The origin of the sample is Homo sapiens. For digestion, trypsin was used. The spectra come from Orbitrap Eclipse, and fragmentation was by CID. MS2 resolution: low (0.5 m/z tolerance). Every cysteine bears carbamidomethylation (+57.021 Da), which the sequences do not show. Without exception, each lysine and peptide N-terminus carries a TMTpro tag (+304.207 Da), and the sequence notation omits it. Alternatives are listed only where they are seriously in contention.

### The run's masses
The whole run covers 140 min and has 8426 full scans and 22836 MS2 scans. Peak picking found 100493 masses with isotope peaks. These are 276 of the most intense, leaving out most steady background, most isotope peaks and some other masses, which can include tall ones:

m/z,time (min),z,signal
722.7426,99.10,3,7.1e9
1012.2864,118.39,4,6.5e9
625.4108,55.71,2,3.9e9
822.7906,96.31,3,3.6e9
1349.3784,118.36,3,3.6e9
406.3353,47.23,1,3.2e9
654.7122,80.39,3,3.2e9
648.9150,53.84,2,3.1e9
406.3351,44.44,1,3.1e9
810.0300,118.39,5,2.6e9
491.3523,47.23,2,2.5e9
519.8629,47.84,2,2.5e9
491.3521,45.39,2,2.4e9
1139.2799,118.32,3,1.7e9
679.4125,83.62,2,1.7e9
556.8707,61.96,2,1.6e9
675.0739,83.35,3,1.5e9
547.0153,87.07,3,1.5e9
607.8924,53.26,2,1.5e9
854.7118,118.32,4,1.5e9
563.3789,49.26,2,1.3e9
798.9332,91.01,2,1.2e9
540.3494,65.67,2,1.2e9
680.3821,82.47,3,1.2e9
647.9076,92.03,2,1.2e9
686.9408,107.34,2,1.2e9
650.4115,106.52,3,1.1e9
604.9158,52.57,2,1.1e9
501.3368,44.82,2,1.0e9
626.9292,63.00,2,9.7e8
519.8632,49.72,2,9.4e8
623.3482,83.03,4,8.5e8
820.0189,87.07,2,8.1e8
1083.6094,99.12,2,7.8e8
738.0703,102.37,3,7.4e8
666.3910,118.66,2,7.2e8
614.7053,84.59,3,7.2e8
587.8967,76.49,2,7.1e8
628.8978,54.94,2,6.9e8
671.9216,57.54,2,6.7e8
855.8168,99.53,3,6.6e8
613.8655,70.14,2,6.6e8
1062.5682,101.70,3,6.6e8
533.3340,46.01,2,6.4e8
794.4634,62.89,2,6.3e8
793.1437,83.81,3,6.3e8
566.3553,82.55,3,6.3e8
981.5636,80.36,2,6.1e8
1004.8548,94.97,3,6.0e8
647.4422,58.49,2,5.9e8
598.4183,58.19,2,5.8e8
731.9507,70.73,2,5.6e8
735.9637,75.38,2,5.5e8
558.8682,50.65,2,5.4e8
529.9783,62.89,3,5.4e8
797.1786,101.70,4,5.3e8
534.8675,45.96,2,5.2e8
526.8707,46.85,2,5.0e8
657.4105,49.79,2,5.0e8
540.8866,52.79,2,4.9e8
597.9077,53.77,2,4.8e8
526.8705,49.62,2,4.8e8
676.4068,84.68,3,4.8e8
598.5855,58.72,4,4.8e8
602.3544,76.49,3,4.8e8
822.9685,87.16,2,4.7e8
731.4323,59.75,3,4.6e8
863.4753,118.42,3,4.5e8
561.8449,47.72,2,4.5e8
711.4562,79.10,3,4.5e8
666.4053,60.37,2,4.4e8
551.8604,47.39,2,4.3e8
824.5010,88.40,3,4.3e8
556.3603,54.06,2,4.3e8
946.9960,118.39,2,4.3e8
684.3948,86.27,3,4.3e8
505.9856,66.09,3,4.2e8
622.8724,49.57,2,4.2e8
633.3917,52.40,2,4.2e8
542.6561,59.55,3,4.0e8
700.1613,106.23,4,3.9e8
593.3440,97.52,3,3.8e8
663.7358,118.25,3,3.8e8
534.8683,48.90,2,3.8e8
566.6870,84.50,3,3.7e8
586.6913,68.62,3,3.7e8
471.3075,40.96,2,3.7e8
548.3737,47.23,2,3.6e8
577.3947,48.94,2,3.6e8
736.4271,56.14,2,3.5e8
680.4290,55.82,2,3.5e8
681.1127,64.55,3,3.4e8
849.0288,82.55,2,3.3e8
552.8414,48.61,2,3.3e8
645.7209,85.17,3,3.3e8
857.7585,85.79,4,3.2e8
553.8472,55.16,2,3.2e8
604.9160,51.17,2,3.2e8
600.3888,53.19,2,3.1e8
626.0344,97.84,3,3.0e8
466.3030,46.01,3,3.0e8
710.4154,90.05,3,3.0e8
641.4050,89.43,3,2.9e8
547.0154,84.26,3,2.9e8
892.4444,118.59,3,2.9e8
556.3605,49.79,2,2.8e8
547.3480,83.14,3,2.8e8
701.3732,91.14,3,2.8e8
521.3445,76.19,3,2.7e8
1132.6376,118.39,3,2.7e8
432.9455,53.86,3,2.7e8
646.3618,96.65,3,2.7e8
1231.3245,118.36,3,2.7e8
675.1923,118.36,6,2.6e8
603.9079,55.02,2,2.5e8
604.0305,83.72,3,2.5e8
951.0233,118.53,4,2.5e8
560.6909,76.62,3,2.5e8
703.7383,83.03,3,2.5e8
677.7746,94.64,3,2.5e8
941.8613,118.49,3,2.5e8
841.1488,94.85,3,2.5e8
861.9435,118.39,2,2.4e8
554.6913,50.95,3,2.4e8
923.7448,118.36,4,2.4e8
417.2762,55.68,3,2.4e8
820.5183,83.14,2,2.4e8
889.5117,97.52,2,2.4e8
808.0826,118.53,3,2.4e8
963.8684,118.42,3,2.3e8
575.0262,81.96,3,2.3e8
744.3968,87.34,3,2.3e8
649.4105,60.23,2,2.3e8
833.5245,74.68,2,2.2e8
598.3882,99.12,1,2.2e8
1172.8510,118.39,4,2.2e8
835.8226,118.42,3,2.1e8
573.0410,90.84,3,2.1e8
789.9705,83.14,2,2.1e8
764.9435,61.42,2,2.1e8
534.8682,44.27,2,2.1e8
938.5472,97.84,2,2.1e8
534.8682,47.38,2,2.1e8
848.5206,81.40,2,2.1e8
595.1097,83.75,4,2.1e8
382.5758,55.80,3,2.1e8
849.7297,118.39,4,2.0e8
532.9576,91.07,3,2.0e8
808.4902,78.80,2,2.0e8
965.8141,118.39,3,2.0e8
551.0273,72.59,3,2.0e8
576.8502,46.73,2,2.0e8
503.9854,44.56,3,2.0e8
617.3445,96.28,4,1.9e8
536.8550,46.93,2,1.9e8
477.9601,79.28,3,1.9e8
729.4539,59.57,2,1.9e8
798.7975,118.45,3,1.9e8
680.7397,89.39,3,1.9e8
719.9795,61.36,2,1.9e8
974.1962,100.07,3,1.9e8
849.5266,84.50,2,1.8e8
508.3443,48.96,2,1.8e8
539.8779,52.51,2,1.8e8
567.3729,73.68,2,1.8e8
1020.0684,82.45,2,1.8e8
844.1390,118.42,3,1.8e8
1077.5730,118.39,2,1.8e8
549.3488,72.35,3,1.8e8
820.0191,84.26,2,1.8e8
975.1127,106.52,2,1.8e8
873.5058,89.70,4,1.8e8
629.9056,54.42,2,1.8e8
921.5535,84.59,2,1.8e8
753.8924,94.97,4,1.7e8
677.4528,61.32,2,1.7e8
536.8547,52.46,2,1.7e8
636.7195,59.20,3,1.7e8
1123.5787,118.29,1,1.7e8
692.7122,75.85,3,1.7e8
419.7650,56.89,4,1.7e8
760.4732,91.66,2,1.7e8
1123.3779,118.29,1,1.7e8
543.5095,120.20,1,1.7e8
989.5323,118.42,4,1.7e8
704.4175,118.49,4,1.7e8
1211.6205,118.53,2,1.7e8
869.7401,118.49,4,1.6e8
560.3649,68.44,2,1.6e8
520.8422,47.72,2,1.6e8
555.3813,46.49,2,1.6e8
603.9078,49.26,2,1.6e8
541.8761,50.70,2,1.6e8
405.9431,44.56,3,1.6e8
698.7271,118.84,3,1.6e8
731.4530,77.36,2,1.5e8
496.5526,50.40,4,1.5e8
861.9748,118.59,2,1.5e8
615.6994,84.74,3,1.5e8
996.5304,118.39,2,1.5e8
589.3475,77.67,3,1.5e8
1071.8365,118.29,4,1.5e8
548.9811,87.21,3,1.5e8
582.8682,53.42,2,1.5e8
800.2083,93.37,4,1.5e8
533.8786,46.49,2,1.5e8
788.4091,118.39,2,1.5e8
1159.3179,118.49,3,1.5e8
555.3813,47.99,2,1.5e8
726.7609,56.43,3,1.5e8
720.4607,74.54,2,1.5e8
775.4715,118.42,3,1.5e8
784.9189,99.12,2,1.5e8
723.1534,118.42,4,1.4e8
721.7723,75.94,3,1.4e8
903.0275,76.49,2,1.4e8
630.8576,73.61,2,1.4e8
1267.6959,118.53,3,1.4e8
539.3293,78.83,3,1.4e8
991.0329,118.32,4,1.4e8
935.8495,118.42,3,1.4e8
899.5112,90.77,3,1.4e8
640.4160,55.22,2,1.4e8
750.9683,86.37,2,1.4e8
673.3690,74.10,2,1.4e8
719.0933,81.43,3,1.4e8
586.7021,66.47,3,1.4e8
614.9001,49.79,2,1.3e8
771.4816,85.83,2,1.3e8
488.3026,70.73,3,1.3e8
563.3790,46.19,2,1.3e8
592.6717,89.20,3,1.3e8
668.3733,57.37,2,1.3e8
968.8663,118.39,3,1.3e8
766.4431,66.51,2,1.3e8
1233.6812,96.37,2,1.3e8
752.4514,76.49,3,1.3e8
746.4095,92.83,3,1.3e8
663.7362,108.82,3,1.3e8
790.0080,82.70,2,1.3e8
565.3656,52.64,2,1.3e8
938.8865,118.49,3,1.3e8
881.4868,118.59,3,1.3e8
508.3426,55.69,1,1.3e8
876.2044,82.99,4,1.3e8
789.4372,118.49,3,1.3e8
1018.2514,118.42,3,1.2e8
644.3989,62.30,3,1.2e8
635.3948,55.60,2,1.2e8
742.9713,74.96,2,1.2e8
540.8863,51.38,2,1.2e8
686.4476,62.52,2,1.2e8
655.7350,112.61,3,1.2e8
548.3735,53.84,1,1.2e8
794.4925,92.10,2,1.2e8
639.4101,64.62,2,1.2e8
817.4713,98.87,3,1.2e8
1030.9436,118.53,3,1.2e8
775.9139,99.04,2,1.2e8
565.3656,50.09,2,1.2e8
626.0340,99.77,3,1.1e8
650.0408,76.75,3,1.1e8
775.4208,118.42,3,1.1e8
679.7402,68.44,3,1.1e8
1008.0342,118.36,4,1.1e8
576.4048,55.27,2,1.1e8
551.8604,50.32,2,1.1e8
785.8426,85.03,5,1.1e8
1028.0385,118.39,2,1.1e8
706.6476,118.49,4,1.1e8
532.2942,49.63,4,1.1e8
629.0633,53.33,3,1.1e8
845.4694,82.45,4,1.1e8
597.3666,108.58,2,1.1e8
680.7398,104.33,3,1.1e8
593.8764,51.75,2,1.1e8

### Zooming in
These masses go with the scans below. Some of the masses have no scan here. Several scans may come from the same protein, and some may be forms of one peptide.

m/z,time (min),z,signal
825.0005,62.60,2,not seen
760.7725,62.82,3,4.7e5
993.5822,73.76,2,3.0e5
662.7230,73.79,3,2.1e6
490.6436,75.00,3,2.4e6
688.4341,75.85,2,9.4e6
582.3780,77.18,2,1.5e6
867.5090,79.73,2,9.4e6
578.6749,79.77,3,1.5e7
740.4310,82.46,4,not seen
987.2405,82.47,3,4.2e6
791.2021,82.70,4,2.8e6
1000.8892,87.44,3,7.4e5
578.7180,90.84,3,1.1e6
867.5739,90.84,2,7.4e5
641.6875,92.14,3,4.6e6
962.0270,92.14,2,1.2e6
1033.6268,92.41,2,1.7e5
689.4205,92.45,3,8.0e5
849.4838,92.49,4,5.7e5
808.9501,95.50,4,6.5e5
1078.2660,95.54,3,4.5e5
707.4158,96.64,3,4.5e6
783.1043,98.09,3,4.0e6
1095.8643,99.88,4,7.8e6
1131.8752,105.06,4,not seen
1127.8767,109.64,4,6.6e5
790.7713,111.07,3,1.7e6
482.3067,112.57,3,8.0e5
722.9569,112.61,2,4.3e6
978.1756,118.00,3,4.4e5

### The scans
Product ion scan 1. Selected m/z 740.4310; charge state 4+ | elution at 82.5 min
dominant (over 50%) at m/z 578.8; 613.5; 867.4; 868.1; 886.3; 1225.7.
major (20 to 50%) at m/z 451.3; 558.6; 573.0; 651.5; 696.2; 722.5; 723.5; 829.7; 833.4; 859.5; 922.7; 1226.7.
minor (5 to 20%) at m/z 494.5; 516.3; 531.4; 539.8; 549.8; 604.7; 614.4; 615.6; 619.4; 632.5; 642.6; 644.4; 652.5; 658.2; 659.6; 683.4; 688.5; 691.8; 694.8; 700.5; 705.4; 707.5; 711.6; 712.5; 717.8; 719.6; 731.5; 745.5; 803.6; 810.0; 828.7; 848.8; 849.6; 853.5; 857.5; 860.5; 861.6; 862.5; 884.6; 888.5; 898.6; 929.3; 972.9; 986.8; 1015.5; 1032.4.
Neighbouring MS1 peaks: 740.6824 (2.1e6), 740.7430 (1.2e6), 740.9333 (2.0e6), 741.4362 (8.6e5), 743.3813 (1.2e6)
Peptide call: LITINQQWKPIEELQNVQR [0.99]
Fragment ions: 516.3 y4, 644.4 y5, 886.3 y7, 1015.5 y8, 1225.7 y10, 613.5 y10^2+, 829.7 y11^2+, 922.7 y12^2+, 986.8 y13^2+, 531.4 b2, 632.5 b3, 745.5 b4, 859.5 b5, 651.5 b8^2+, 867.4 b9^2+, 972.9 b11^2+, 860.5 b5 13C, 1226.7 y10 13C

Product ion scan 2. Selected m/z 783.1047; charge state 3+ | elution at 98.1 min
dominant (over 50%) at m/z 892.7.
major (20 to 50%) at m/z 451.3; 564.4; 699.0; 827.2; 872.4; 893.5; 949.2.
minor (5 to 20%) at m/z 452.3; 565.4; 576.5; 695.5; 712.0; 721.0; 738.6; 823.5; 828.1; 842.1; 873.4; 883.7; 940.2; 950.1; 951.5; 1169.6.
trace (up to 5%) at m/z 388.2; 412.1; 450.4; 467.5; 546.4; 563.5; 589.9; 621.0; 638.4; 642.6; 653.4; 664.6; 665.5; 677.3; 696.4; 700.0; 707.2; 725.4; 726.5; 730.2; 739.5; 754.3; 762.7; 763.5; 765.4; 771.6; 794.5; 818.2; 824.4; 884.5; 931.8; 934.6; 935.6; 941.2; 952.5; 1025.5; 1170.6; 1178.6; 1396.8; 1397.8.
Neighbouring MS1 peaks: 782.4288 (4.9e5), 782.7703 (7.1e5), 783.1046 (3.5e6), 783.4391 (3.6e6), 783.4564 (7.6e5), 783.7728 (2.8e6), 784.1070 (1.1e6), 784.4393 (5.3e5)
Peptide call: DFASFPSINLQQMLK [0.99]
Fragment ions: 451.3 y1, 564.4 y2, 695.5 y3, 823.5 y4, 1178.6 y7, 589.9 y7^2+, 738.6 y10^2+, 638.4 b3, 725.4 b4, 872.4 b5, 1169.6 b8, 1396.8 b10, 699.0 b10^2+, 827.2 b12^2+, 892.7 b13^2+, 949.2 b14^2+, 546.4 y2-H2O, 883.7 b13-H2O^2+, 940.2 b14-H2O^2+, 452.3 y1 13C, 565.4 y2 13C, 696.4 y3 13C, 824.4 y4 13C, 873.4 b5 13C, 1170.6 b8 13C, 1397.8 b10 13C

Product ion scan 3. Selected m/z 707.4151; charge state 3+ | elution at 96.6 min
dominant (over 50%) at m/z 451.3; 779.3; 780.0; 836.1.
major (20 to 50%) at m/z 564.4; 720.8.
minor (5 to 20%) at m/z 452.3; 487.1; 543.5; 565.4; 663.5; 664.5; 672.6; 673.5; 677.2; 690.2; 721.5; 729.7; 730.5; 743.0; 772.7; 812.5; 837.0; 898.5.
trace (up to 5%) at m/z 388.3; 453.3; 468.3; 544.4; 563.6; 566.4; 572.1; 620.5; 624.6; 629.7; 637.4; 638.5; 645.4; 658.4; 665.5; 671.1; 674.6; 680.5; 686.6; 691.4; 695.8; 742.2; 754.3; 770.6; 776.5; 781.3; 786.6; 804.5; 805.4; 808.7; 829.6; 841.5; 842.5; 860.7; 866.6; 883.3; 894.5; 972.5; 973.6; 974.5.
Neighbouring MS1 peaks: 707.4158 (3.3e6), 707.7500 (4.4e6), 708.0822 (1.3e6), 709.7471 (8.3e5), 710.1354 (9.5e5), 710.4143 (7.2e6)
Peptide call: YPYLMLGDSLVLK [0.99]
Fragment ions: 451.3 y1, 564.4 y2, 663.5 y3, 776.5 y4, 468.3 b1, 841.5 b4, 972.5 b5, 543.5 b6^2+, 729.7 b10^2+, 779.3 b11^2+, 720.8 b10-H2O^2+, 452.3 y1 13C

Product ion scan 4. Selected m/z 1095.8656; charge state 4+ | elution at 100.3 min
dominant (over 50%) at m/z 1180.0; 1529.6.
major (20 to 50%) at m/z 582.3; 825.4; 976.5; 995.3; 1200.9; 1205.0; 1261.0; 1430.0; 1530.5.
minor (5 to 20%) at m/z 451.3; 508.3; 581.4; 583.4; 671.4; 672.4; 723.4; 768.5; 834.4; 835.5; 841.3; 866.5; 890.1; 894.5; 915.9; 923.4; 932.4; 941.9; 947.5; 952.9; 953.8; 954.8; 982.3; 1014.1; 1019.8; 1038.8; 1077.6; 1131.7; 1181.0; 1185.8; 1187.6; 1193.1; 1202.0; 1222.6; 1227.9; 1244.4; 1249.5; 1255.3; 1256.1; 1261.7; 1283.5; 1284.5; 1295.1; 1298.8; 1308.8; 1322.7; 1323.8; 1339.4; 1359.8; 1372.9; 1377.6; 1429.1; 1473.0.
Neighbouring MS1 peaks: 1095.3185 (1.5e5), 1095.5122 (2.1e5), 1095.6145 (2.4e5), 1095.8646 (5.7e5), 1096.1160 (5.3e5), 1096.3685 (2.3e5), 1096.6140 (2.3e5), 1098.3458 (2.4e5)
Peptide call: NSFGLAPAAPLQVHAPLSPNQTVEISLPLSTVGSVMK isolated at M+1 [0.90]
Fragment ions: 451.3 y1, 582.3 y2, 768.5 y4, 825.4 y5, 1322.7 y10, 932.4 y15^2+, 894.5 b6, 890.1 b15^2+, 995.3 b17^2+, 1038.8 b18^2+, 1372.9 b24^2+, 1429.1 b25^2+, 1473.0 b26^2+, 1529.6 b27^2+, 866.5 a6, 583.4 y2 13C, 1323.8 y10 13C

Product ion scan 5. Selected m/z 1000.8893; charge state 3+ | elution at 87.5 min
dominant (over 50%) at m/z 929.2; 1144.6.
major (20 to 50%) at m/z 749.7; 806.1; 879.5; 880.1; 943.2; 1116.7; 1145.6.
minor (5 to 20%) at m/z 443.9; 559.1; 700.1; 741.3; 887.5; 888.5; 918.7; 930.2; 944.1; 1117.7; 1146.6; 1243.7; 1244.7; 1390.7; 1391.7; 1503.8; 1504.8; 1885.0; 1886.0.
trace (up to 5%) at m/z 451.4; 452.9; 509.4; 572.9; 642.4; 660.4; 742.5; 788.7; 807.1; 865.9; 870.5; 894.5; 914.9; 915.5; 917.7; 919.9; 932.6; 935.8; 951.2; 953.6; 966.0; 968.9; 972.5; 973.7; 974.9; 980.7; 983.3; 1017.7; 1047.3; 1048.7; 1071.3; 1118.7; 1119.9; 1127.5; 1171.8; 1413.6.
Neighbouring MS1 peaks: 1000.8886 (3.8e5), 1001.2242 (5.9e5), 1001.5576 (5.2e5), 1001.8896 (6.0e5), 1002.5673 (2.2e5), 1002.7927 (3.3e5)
Peptide call: LFTHTIVPGQVLFVPDANSPSSTLR [0.99]
Fragment ions: 660.4 y6, 932.6 y9, 1144.6 y11, 572.9 y11^2+, 1243.7 y12, 1390.7 y13, 1503.8 y14, 894.5 y17^2+, 1885.0 y18, 943.2 y18^2+, 452.9 b5^2+, 1017.7 b6, 509.4 b6^2+, 1116.7 b7, 559.1 b7^2+, 700.1 b10^2+, 749.7 b11^2+, 806.1 b12^2+, 879.5 b13^2+, 929.2 b14^2+, 642.4 y6-H2O, 915.5 y9-NH3, 870.5 b13-H2O^2+, 1117.7 b7 13C, 1145.6 y11 13C, 1244.7 y12 13C, 1391.7 y13 13C, 1504.8 y14 13C, 1886.0 y18 13C

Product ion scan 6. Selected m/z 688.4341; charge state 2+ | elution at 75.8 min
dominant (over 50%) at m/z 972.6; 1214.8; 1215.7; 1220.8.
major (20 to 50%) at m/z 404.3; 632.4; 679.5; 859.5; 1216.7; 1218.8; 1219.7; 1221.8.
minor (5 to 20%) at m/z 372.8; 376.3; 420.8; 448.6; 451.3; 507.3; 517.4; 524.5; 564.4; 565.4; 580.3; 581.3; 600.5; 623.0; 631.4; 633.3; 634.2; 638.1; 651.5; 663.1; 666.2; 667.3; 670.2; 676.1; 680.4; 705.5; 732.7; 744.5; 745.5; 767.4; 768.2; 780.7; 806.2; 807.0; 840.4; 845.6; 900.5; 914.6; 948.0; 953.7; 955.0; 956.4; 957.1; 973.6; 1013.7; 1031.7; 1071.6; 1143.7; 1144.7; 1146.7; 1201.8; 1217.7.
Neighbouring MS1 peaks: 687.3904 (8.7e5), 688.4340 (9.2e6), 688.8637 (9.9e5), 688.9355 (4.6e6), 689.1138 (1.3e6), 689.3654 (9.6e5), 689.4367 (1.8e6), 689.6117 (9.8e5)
Peptide call: VINITSVLGR [0.99]
Fragment ions: 632.4 y6, 859.5 y8, 972.6 y9, 404.3 b1, 517.4 b2, 631.4 b3, 744.5 b4, 845.6 b5, 1031.7 b7, 1144.7 b8, 1201.8 b9, 914.6 b6-H2O, 1013.7 b7-H2O, 376.3 a1, 679.5 parent-H2O^2+, 633.3 y6 13C, 973.6 y9 13C

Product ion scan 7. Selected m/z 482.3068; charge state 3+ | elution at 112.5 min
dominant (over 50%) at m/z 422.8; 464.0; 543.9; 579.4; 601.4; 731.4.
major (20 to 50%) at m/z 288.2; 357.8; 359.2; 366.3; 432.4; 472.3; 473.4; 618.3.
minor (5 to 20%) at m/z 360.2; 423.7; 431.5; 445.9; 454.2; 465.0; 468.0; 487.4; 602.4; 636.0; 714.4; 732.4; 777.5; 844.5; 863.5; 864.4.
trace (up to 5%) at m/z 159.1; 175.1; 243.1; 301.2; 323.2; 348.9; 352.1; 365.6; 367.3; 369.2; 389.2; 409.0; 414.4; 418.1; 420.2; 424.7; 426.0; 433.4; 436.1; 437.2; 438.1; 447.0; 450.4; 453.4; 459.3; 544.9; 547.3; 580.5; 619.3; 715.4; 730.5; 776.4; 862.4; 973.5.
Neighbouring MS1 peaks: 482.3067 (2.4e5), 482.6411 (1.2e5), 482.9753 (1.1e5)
Peptide call: LEALLELALR [0.99]
Fragment ions: 175.1 y1, 288.2 y2, 359.2 y3, 472.3 y4, 601.4 y5, 301.2 y5^2+, 714.4 y6, 357.8 y6^2+, 547.3 b2, 618.3 b3, 731.4 b4, 366.3 b4^2+, 844.5 b5, 422.8 b5^2+, 487.4 b6^2+, 543.9 b7^2+, 579.4 b8^2+, 636.0 b9^2+, 360.2 y3 13C, 602.4 y5 13C, 619.3 b3 13C, 715.4 y6 13C, 732.4 b4 13C

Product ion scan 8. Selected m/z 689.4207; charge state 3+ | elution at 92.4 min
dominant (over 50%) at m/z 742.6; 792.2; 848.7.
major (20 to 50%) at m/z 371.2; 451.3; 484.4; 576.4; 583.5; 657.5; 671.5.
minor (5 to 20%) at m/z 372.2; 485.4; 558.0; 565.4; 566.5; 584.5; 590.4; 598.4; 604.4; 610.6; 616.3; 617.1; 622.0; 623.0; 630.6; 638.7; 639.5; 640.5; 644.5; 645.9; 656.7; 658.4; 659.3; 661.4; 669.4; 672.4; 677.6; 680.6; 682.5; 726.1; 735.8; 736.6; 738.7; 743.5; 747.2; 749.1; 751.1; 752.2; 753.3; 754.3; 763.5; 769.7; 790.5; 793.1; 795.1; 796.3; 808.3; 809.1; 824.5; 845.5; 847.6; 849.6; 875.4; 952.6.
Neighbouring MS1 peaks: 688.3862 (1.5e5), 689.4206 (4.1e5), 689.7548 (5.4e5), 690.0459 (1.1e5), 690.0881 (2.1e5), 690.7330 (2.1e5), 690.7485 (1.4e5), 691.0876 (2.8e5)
Peptide call: SLVWGPGLQAAVVLPVR [0.99]
Fragment ions: 371.2 y3, 484.4 y4, 583.5 y5, 682.5 y6, 753.3 y7, 824.5 y8, 952.6 y9, 610.6 y12^2+, 604.4 b3, 790.5 b4, 847.6 b5, 558.0 b8^2+, 622.0 b9^2+, 657.5 b10^2+, 742.6 b12^2+, 792.2 b13^2+, 848.7 b14^2+, 565.4 y5-H2O, 736.6 y7-NH3, 576.4 a3, 372.2 y3 13C, 485.4 y4 13C, 584.5 y5 13C, 754.3 y7 13C

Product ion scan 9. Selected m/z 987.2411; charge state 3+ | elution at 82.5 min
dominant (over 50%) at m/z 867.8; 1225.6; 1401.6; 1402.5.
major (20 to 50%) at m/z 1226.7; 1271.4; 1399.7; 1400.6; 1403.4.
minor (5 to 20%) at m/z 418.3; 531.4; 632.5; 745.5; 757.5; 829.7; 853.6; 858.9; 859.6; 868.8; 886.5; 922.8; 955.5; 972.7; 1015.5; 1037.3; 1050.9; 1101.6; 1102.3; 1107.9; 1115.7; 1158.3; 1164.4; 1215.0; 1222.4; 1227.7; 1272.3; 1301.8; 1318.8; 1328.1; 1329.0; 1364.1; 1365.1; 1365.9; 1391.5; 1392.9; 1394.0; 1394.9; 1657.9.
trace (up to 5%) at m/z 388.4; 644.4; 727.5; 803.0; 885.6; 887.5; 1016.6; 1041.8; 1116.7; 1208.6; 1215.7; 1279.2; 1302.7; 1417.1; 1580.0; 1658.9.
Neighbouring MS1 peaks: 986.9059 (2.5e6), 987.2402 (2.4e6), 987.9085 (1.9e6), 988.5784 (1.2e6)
Peptide call: LITINQQWKPIEELQNVQR isolated at M+1 [0.99]
Fragment ions: 644.4 y5, 757.5 y6, 886.5 y7, 1015.5 y8, 1225.6 y10, 1657.9 y11, 829.7 y11^2+, 922.8 y12^2+, 1050.9 y14^2+, 1107.9 y15^2+, 1164.4 y16^2+, 1215.0 y17^2+, 1271.4 y18^2+, 418.3 b1, 531.4 b2, 632.5 b3, 745.5 b4, 859.6 b5, 1115.7 b7, 1301.8 b8, 867.8 b9^2+, 972.7 b11^2+, 1037.3 b12^2+, 1101.6 b13^2+, 1158.3 b14^2+, 1222.4 b15^2+, 1279.2 b16^2+, 1329.0 b17^2+, 1392.9 b18^2+, 727.5 b4-H2O, 887.5 y7 13C, 1016.6 y8 13C, 1116.7 b7 13C, 1226.7 y10 13C, 1302.7 b8 13C, 1658.9 y11 13C

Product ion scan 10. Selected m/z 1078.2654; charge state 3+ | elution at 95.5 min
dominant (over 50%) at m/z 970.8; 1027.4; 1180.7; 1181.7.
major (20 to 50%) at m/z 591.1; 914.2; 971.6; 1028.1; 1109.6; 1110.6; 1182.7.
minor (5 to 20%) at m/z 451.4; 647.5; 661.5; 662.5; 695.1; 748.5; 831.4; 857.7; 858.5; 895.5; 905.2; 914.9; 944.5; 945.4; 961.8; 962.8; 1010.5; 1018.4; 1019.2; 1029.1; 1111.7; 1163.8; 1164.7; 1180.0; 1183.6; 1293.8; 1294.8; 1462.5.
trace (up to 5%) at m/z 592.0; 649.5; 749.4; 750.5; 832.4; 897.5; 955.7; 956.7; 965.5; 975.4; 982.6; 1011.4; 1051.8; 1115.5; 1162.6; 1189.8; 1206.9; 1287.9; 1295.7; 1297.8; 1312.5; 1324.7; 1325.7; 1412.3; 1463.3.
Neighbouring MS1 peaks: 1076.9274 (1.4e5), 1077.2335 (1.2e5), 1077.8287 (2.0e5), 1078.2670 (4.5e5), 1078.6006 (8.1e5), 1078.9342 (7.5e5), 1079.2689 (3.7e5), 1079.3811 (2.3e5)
Peptide call: ESVNYLVSQQNM[Oxidation]LLIPTSFSPLK [0.99]
Fragment ions: 451.4 y1, 661.5 y3, 748.5 y4, 895.5 y5, 982.6 y6, 1180.7 y8, 591.1 y8^2+, 1293.8 y9, 1019.2 y15^2+, 897.5 b5, 1010.5 b6, 1109.6 b7, 1324.7 b9, 857.7 b12^2+, 914.2 b13^2+, 970.8 b14^2+, 1027.4 b15^2+, 965.5 y6-NH3, 1162.6 y8-H2O, 961.8 b14-H2O^2+, 749.4 y4 13C, 1110.6 b7 13C, 1181.7 y8 13C, 1294.8 y9 13C, 1325.7 b9 13C

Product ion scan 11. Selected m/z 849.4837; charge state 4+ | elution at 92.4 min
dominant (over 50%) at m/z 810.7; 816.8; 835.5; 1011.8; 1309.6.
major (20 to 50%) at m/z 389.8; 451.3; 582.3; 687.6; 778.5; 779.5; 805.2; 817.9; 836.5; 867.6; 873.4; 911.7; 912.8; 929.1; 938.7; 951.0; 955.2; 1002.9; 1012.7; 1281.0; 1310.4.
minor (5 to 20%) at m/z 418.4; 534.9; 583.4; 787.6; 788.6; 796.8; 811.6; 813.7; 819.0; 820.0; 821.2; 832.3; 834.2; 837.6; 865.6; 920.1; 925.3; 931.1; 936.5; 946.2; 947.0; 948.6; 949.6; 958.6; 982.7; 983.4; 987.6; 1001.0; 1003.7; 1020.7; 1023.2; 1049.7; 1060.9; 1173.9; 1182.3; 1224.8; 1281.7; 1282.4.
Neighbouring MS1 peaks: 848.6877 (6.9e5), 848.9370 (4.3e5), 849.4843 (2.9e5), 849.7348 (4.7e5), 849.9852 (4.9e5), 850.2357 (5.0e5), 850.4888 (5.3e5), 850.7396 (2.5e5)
Peptide call: AIHTPLMPNQSIDVSLPLNTLGPVMK [0.99]
Fragment ions: 451.3 y1, 582.3 y2, 778.5 y4, 389.8 y4^2+, 835.5 y5, 418.4 y5^2+, 948.6 y6, 687.6 y10^2+, 787.6 y12^2+, 951.0 y15^2+, 534.9 b7^2+, 911.7 b14^2+, 955.2 b15^2+, 1011.8 b16^2+, 1173.9 b19^2+, 1281.0 b21^2+, 1309.6 b22^2+, 946.2 b15-H2O^2+, 1049.7 y7 or y17-H2O^2+, 583.4 y2 13C, 779.5 y4 13C, 836.5 y5 13C

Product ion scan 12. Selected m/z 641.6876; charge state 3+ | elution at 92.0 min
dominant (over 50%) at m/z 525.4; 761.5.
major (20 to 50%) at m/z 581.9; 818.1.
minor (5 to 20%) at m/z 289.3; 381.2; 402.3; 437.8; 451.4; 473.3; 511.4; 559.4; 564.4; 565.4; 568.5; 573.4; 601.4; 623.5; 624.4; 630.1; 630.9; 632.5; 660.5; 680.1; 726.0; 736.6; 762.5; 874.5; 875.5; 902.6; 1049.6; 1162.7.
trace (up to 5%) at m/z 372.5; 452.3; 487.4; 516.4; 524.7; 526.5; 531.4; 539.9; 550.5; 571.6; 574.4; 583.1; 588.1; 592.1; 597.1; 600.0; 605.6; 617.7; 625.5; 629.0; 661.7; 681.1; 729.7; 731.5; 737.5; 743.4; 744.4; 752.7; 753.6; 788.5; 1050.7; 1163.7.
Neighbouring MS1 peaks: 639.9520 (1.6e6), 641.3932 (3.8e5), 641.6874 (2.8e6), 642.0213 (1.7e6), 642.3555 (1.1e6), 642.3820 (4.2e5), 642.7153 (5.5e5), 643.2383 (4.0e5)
Peptide call: LLEAGNFICQALNR [0.99]
Fragment ions: 289.3 y2, 402.3 y3, 473.3 y4, 601.4 y5, 381.2 y6^2+, 874.5 y7, 437.8 y7^2+, 511.4 y8^2+, 568.5 y9^2+, 597.1 y10^2+, 531.4 b2, 660.5 b3, 731.5 b4, 788.5 b5, 902.6 b6, 1049.6 b7, 525.4 b7^2+, 1162.7 b8, 581.9 b8^2+, 726.0 b10^2+, 818.1 b12^2+, 743.4 y6-H2O, 516.4 b7-H2O^2+, 761.5 y6 or b11^2+, 875.5 y7 13C, 1050.7 b7 13C, 1163.7 b8 13C

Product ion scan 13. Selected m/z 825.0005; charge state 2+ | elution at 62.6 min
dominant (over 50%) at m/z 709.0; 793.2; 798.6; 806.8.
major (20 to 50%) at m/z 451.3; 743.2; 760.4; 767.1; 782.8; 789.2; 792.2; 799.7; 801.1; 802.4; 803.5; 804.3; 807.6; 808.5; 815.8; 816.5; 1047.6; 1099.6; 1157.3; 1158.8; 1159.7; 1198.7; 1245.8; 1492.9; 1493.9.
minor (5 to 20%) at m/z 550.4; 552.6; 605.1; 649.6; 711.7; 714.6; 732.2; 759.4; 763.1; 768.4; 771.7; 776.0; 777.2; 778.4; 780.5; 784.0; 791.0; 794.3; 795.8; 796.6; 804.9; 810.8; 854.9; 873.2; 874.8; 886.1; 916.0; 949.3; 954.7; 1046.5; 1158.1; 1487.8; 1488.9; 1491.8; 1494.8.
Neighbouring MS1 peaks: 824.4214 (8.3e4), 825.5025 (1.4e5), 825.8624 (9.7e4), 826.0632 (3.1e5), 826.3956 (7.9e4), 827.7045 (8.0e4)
Peptide call: VFYTGQVVK [0.90]
Fragment ions: 451.3 y1, 550.4 y2, 649.6 y3, 1245.8 y8, 714.6 b3, 1099.6 b7, 1198.7 b8

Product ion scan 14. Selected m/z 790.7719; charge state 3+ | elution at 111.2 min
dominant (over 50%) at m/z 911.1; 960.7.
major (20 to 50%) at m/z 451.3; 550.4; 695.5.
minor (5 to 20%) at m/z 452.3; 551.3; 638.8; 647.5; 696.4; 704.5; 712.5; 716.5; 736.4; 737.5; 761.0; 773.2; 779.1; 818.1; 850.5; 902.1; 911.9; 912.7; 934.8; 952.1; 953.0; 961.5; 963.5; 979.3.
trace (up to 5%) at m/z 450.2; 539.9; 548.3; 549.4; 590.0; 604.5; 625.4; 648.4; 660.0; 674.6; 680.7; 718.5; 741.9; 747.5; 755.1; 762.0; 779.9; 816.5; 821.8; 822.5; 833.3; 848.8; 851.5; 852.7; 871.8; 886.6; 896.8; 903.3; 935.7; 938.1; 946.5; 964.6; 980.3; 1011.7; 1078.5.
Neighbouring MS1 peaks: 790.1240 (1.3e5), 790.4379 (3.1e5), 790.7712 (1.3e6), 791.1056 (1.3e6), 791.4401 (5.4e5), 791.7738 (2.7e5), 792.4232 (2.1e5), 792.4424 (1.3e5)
Peptide call: AASN[Deamidated]CGIVESILNWVK [0.70]; or none of these [0.30]
Fragment ions: 451.3 y1, 550.4 y2, 736.4 y3, 850.5 y4, 963.5 y5, 1078.5 b8, 761.0 b12^2+, 911.1 b14^2+, 960.7 b15^2+, 946.5 y5-NH3, 695.5 b11-H2O^2+, 452.3 y1 13C, 551.3 y2 13C, 737.5 y3 13C, 851.5 y4 13C, 964.6 y5 13C

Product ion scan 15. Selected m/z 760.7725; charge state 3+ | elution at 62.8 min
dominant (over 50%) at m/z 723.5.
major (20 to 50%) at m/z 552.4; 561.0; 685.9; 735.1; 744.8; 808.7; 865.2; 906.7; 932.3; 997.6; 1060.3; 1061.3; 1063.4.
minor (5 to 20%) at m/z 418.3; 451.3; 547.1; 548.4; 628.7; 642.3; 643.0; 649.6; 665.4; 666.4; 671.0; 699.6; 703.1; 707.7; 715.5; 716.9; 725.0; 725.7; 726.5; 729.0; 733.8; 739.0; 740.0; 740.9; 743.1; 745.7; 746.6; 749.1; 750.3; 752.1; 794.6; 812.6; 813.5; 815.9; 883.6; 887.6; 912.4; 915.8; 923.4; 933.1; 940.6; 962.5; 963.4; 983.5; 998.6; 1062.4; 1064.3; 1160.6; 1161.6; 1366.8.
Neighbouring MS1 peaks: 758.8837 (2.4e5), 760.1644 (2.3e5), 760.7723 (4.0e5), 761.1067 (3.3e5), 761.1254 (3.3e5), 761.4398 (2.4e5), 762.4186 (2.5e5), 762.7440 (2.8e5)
Peptide call: LPPATQAHYGGAFLTK [0.99]
Fragment ions: 451.3 y1, 552.4 y2, 665.4 y3, 812.6 y4, 940.6 y6, 997.6 y7, 1160.6 y8, 649.6 y9^2+, 749.1 y11^2+, 932.3 y15^2+, 418.3 b1, 983.5 b7, 561.0 b8^2+, 642.3 b9^2+, 671.0 b10^2+, 699.6 b11^2+, 735.1 b12^2+, 808.7 b13^2+, 865.2 b14^2+, 915.8 b15^2+, 794.6 y4-H2O, 740.0 y11-H2O^2+, 906.7 b15-H2O^2+, 666.4 y3 13C, 813.5 y4 13C, 998.6 y7 13C, 1161.6 y8 13C

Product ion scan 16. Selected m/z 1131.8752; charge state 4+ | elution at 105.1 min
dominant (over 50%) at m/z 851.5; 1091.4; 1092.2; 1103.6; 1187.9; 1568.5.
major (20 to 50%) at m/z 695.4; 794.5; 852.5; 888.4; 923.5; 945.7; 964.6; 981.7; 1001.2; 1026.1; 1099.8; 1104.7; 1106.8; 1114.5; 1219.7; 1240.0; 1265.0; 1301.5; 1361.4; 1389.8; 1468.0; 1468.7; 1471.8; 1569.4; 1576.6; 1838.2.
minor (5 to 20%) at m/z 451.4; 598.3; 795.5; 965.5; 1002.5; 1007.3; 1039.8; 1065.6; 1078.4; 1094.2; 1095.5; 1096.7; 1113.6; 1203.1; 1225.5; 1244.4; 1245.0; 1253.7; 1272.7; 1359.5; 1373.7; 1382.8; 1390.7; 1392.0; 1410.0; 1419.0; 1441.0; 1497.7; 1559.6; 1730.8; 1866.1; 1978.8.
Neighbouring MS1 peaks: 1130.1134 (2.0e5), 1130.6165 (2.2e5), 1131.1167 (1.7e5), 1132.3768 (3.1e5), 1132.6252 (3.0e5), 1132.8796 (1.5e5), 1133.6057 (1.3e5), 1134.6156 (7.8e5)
Peptide call: N[Deamidated]SFGVIPSTPLAIHTPLMPNQSIDVSLPLNTLGPVM[Oxidation]K [0.70]; or none of these [0.30]
Fragment ions: 451.4 y1, 598.3 y2, 794.5 y4, 851.5 y5, 964.6 y6, 1065.6 y7, 1389.8 y10, 695.4 y10^2+, 923.5 b6, 1026.1 b17^2+, 1091.4 b18^2+, 1361.4 b23^2+, 1419.0 b24^2+, 1468.7 b25^2+, 1568.5 b27^2+, 1730.8 b30^2+, 1866.1 b33^2+, 1471.8 b12-H2O, 1410.0 b24-H2O^2+, 1002.5 b7-H2O or y16^2+, 795.5 y4 13C, 852.5 y5 13C, 965.5 y6 13C, 1390.7 y10 13C

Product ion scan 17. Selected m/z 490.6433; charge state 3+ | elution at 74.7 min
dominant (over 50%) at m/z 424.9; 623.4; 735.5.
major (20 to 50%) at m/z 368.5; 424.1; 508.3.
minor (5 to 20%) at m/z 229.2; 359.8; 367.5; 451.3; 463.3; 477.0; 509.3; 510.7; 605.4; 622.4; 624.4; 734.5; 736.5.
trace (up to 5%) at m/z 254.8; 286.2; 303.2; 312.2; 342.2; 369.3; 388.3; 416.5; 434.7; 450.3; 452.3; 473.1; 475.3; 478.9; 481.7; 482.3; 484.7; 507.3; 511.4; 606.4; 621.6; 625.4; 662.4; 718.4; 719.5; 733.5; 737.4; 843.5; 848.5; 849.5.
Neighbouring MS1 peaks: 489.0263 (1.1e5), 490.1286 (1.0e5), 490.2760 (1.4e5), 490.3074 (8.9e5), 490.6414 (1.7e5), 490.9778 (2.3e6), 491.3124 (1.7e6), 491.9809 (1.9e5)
Peptide call: M[Oxidation]AGRLLGK [0.95]
Fragment ions: 451.3 y1, 508.3 y2, 734.5 y4, 424.9 b5^2+, 510.7 b7^2+, 718.4 b4-H2O, 359.8 b4-H2O^2+, 424.1 a1, 509.3 y2 13C, 719.5 b4-H2O 13C

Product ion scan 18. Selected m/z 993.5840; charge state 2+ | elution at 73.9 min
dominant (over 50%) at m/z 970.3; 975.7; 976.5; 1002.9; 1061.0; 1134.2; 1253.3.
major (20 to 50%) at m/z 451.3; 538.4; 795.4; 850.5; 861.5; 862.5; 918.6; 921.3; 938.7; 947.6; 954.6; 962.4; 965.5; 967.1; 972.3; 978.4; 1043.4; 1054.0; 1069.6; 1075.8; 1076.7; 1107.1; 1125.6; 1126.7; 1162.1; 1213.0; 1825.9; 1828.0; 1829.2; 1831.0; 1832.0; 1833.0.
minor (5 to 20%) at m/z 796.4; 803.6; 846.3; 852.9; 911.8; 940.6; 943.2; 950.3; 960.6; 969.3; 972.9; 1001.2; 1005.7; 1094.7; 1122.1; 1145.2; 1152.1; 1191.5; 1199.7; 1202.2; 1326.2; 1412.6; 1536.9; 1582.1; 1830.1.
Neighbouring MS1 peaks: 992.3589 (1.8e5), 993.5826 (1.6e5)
Peptide call: TIQTLGSWGSLSK [0.90]
Fragment ions: 451.3 y1, 538.4 y2, 795.4 y5, 1125.6 y8, 861.5 b5, 918.6 b6, 1005.7 b7, 1191.5 b8, 796.4 y5 13C

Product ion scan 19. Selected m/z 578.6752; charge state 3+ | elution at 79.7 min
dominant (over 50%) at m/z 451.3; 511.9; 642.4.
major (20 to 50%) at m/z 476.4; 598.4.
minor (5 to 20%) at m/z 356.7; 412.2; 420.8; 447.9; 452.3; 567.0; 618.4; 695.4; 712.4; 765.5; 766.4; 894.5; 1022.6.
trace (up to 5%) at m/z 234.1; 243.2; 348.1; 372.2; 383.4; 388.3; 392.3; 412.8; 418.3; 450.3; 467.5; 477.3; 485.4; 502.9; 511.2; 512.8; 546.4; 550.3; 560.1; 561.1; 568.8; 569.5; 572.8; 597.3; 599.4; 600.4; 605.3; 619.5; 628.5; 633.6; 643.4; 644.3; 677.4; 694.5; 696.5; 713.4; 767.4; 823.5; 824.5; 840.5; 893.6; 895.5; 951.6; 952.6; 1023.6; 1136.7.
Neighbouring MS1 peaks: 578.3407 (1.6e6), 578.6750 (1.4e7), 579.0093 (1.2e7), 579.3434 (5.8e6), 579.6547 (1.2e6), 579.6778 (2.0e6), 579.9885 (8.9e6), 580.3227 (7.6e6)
Peptide call: ISLFEGANFK [0.99]
Fragment ions: 451.3 y1, 598.4 y2, 712.4 y3, 356.7 y3^2+, 840.5 y5, 420.8 y5^2+, 485.4 y6^2+, 418.3 b1, 618.4 b3, 765.5 b4, 894.5 b5, 447.9 b5^2+, 951.6 b6, 476.4 b6^2+, 1022.6 b7, 511.9 b7^2+, 568.8 b8^2+, 642.4 b9^2+, 695.4 y3-NH3, 823.5 y5-NH3, 502.9 b7-H2O^2+, 412.2 y5-NH3^2+ or y5-H2O^2+, 452.3 y1 13C, 599.4 y2 13C, 696.5 y3-NH3 13C, 713.4 y3 13C, 824.5 y5-NH3 13C, 895.5 b5 13C, 952.6 b6 13C, 1023.6 b7 13C

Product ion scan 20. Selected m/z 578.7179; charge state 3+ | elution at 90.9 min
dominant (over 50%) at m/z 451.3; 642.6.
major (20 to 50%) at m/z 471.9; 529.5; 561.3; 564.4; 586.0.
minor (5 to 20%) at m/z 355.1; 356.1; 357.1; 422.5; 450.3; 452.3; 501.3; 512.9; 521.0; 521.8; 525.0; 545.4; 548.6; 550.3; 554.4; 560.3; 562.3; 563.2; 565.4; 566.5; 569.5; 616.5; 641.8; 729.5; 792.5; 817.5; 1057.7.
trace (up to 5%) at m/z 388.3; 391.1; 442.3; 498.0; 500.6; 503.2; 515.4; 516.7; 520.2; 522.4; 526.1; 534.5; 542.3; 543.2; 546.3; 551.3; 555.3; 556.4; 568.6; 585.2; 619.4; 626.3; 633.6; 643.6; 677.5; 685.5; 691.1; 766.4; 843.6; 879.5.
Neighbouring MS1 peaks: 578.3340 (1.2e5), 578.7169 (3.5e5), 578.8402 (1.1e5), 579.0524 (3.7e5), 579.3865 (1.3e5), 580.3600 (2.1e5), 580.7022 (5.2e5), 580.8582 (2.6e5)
Peptide call: VVILNVDLLK [0.99]
Fragment ions: 451.3 y1, 564.4 y2, 677.5 y3, 792.5 y4, 560.3 y7^2+, 729.5 b4, 843.6 b5, 422.5 b5^2+, 471.9 b6^2+, 1057.7 b7, 529.5 b7^2+, 586.0 b8^2+, 642.6 b9^2+, 616.5 b3 or y8^2+, 452.3 y1 13C, 565.4 y2 13C

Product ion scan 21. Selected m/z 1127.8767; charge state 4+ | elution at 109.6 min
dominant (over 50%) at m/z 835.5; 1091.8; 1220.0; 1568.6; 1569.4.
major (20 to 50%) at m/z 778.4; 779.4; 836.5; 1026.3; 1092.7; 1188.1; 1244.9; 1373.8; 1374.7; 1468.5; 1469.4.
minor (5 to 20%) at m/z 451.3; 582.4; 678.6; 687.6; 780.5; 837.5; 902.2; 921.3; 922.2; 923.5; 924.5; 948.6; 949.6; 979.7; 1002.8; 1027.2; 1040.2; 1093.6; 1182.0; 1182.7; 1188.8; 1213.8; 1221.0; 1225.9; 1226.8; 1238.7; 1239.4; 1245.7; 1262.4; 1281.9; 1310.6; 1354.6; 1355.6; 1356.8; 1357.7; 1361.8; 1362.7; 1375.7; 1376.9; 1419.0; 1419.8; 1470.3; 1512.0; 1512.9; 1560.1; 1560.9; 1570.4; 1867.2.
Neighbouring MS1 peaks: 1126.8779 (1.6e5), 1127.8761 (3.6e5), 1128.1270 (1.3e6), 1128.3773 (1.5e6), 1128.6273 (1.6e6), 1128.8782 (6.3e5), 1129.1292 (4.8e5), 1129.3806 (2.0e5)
Against scan 11, this peptide measures about 1113.57 Da heavier. Shared peaks include scan 11's y1, y2, y4, y5, y6 and y10^2+. Shifted by that mass, divided by the ion's charge: scan 11's b7^2+ to 1091.8 (b18^2+ here), b14^2+ to 1468.5 (b25^2+ here), b15^2+ to 1512.0 (b26^2+ here), b16^2+ to 1568.6 (b27^2+ here).
Peptide call: N[Deamidated]SFGVIPSTPLAIHTPLMPNQSIDVSLPLNTLGPVMK [0.75]; or none of these [0.25]
Fragment ions: 451.3 y1, 582.4 y2, 778.4 y4, 835.5 y5, 948.6 y6, 1373.8 y10, 687.6 y10^2+, 923.5 b6, 921.3 b15^2+, 1026.3 b17^2+, 1091.8 b18^2+, 1468.5 b25^2+, 1512.0 b26^2+, 1568.6 b27^2+, 1356.8 y10-NH3, 1188.1 b20-H2O^2+, 779.4 y4 13C, 836.5 y5 13C, 924.5 b6 13C, 949.6 y6 13C, 1357.7 y10-NH3 13C, 1374.7 y10 13C

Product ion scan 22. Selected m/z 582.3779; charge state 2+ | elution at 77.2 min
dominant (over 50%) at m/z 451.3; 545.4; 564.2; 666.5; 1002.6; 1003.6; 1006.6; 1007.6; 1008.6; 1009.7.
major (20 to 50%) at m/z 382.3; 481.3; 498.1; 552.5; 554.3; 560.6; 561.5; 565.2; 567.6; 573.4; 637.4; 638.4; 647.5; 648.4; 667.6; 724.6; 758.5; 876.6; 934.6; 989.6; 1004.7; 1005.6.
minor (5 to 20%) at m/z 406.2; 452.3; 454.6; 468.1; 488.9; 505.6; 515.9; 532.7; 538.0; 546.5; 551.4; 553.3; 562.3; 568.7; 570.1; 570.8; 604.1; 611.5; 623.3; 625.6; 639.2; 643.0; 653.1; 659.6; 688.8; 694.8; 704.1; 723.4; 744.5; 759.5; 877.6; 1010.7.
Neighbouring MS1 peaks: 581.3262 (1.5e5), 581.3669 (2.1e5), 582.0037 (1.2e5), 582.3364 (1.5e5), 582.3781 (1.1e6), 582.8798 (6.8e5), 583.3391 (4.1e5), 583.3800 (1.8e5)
Peptide call: TFLPLLR [0.95]
Fragment ions: 611.5 y5, 758.5 y6, 406.2 b1, 553.3 b2, 666.5 b3, 876.6 b5, 989.6 b6, 481.3 y4-NH3, 573.4 parent-H2O^2+, 667.6 b3 13C, 759.5 y6 13C, 877.6 b5 13C

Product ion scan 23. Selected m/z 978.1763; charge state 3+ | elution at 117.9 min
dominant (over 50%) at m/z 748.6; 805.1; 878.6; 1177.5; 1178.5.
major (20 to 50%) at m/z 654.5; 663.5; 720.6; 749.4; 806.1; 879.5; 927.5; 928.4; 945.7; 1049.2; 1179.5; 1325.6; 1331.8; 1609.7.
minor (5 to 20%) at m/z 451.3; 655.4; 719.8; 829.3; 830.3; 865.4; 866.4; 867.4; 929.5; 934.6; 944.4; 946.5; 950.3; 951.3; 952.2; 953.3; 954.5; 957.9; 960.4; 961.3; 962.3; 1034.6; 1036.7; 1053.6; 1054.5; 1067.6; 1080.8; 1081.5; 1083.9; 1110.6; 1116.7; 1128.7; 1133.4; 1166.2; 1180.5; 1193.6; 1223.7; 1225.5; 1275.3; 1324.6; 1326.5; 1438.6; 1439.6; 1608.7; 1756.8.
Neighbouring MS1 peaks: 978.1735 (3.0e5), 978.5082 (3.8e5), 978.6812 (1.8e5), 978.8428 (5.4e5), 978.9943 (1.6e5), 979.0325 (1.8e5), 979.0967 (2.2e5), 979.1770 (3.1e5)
Peptide call: CLFAMPETAIGLFPDVGGGYFLPR [0.90]
Fragment ions: 866.4 y8, 1177.5 y11, 1324.6 y12, 1178.5 y22^2+, 927.5 b5, 1325.6 b9, 1438.6 b10, 1608.7 b12, 805.1 b12^2+, 878.6 b13^2+, 1053.6 b17-H2O^2+, 1110.6 b19-H2O^2+, 719.8 y13^2+ or b10^2+, 867.4 y8 13C, 928.4 b5 13C, 1326.5 b9 13C, 1439.6 b10 13C

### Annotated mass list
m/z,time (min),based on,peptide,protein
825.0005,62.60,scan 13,VFYTGQVVK,PDCD11
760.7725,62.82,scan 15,LPPATQAHYGGAFLTK,RDH5
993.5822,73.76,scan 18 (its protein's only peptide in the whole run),TIQTLGSWGSLSK,RASA2 (rests on one peptide)
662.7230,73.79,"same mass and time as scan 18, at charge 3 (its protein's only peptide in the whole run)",TIQTLGSWGSLSK,RASA2 (rests on one peptide)
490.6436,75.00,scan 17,M[Oxidation]AGRLLGK,NUDT9
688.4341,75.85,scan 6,VINITSVLGR,RDH5
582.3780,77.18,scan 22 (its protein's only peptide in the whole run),TFLPLLR,HSD17B2 (rests on one peptide)
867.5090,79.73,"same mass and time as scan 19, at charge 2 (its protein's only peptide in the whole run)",ISLFEGANFK,CRYBB1 (rests on one peptide)
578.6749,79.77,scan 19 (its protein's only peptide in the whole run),ISLFEGANFK,CRYBB1 (rests on one peptide)
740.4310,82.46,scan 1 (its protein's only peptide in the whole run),LITINQQWKPIEELQNVQR,NMES1 (rests on one peptide)
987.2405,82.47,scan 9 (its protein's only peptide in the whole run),LITINQQWKPIEELQNVQR isolated at M+1,NMES1 (rests on one peptide)
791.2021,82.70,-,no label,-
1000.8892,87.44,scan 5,LFTHTIVPGQVLFVPDANSPSSTLR,NCOA7
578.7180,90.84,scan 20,VVILNVDLLK,PDCD11
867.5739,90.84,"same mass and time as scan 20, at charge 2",VVILNVDLLK,PDCD11
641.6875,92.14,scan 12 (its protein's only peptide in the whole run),LLEAGNFICQALNR,HMGCL (rests on one peptide)
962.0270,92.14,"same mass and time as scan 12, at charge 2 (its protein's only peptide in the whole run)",LLEAGNFICQALNR,HMGCL (rests on one peptide)
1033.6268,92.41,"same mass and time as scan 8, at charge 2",SLVWGPGLQAAVVLPVR,POGLUT3
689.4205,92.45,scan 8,SLVWGPGLQAAVVLPVR,POGLUT3
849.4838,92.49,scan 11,AIHTPLMPNQSIDVSLPLNTLGPVMK,AP2B1
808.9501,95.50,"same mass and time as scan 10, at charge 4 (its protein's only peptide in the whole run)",ESVNYLVSQQNM[Oxidation]LLIPTSFSPLK,NIPSNAP3A (rests on one peptide)
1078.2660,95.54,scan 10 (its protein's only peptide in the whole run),ESVNYLVSQQNM[Oxidation]LLIPTSFSPLK,NIPSNAP3A (rests on one peptide)
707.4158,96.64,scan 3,YPYLMLGDSLVLK,POGLUT3
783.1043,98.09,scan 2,DFASFPSINLQQMLK,POGLUT3
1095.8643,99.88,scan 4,NSFGLAPAAPLQVHAPLSPNQTVEISLPLSTVGSVMK isolated at M+1,AP1B1
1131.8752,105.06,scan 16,N[Deamidated]SFGVIPSTPLAIHTPLMPNQSIDVSLPLNTLGPVM[Oxidation]K (uncertain),"AP2B1, if the peptide is right"
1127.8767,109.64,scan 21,N[Deamidated]SFGVIPSTPLAIHTPLMPNQSIDVSLPLNTLGPVMK (uncertain),"AP2B1, if the peptide is right"
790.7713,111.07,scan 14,AASN[Deamidated]CGIVESILNWVK (uncertain),"TOP2B, if the peptide is right"
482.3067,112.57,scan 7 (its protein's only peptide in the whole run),LEALLELALR,TUBGCP2 (rests on one peptide)
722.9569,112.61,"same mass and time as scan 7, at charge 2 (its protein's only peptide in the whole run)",LEALLELALR,TUBGCP2 (rests on one peptide)
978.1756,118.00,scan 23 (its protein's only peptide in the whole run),CLFAMPETAIGLFPDVGGGYFLPR,HIBCH (rests on one peptide)

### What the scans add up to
- Scans 2, 3 and 8: 3 peptides of Protein O-glucosyltransferase 3 (POGLUT3, Q7Z4H8). These scans cover residues 32-48, 166-180 and 382-394 of its 507 residues.
- Scans 6 and 15: 2 peptides of Retinol dehydrogenase 5 (RDH5, Q92781). These scans cover residues 158-167 and 229-244 of its 318 residues.
- Scans 13 and 20: 2 peptides of Protein RRP5 homolog (PDCD11, Q14690). These scans cover residues 585-593 and 894-903 of its 1871 residues.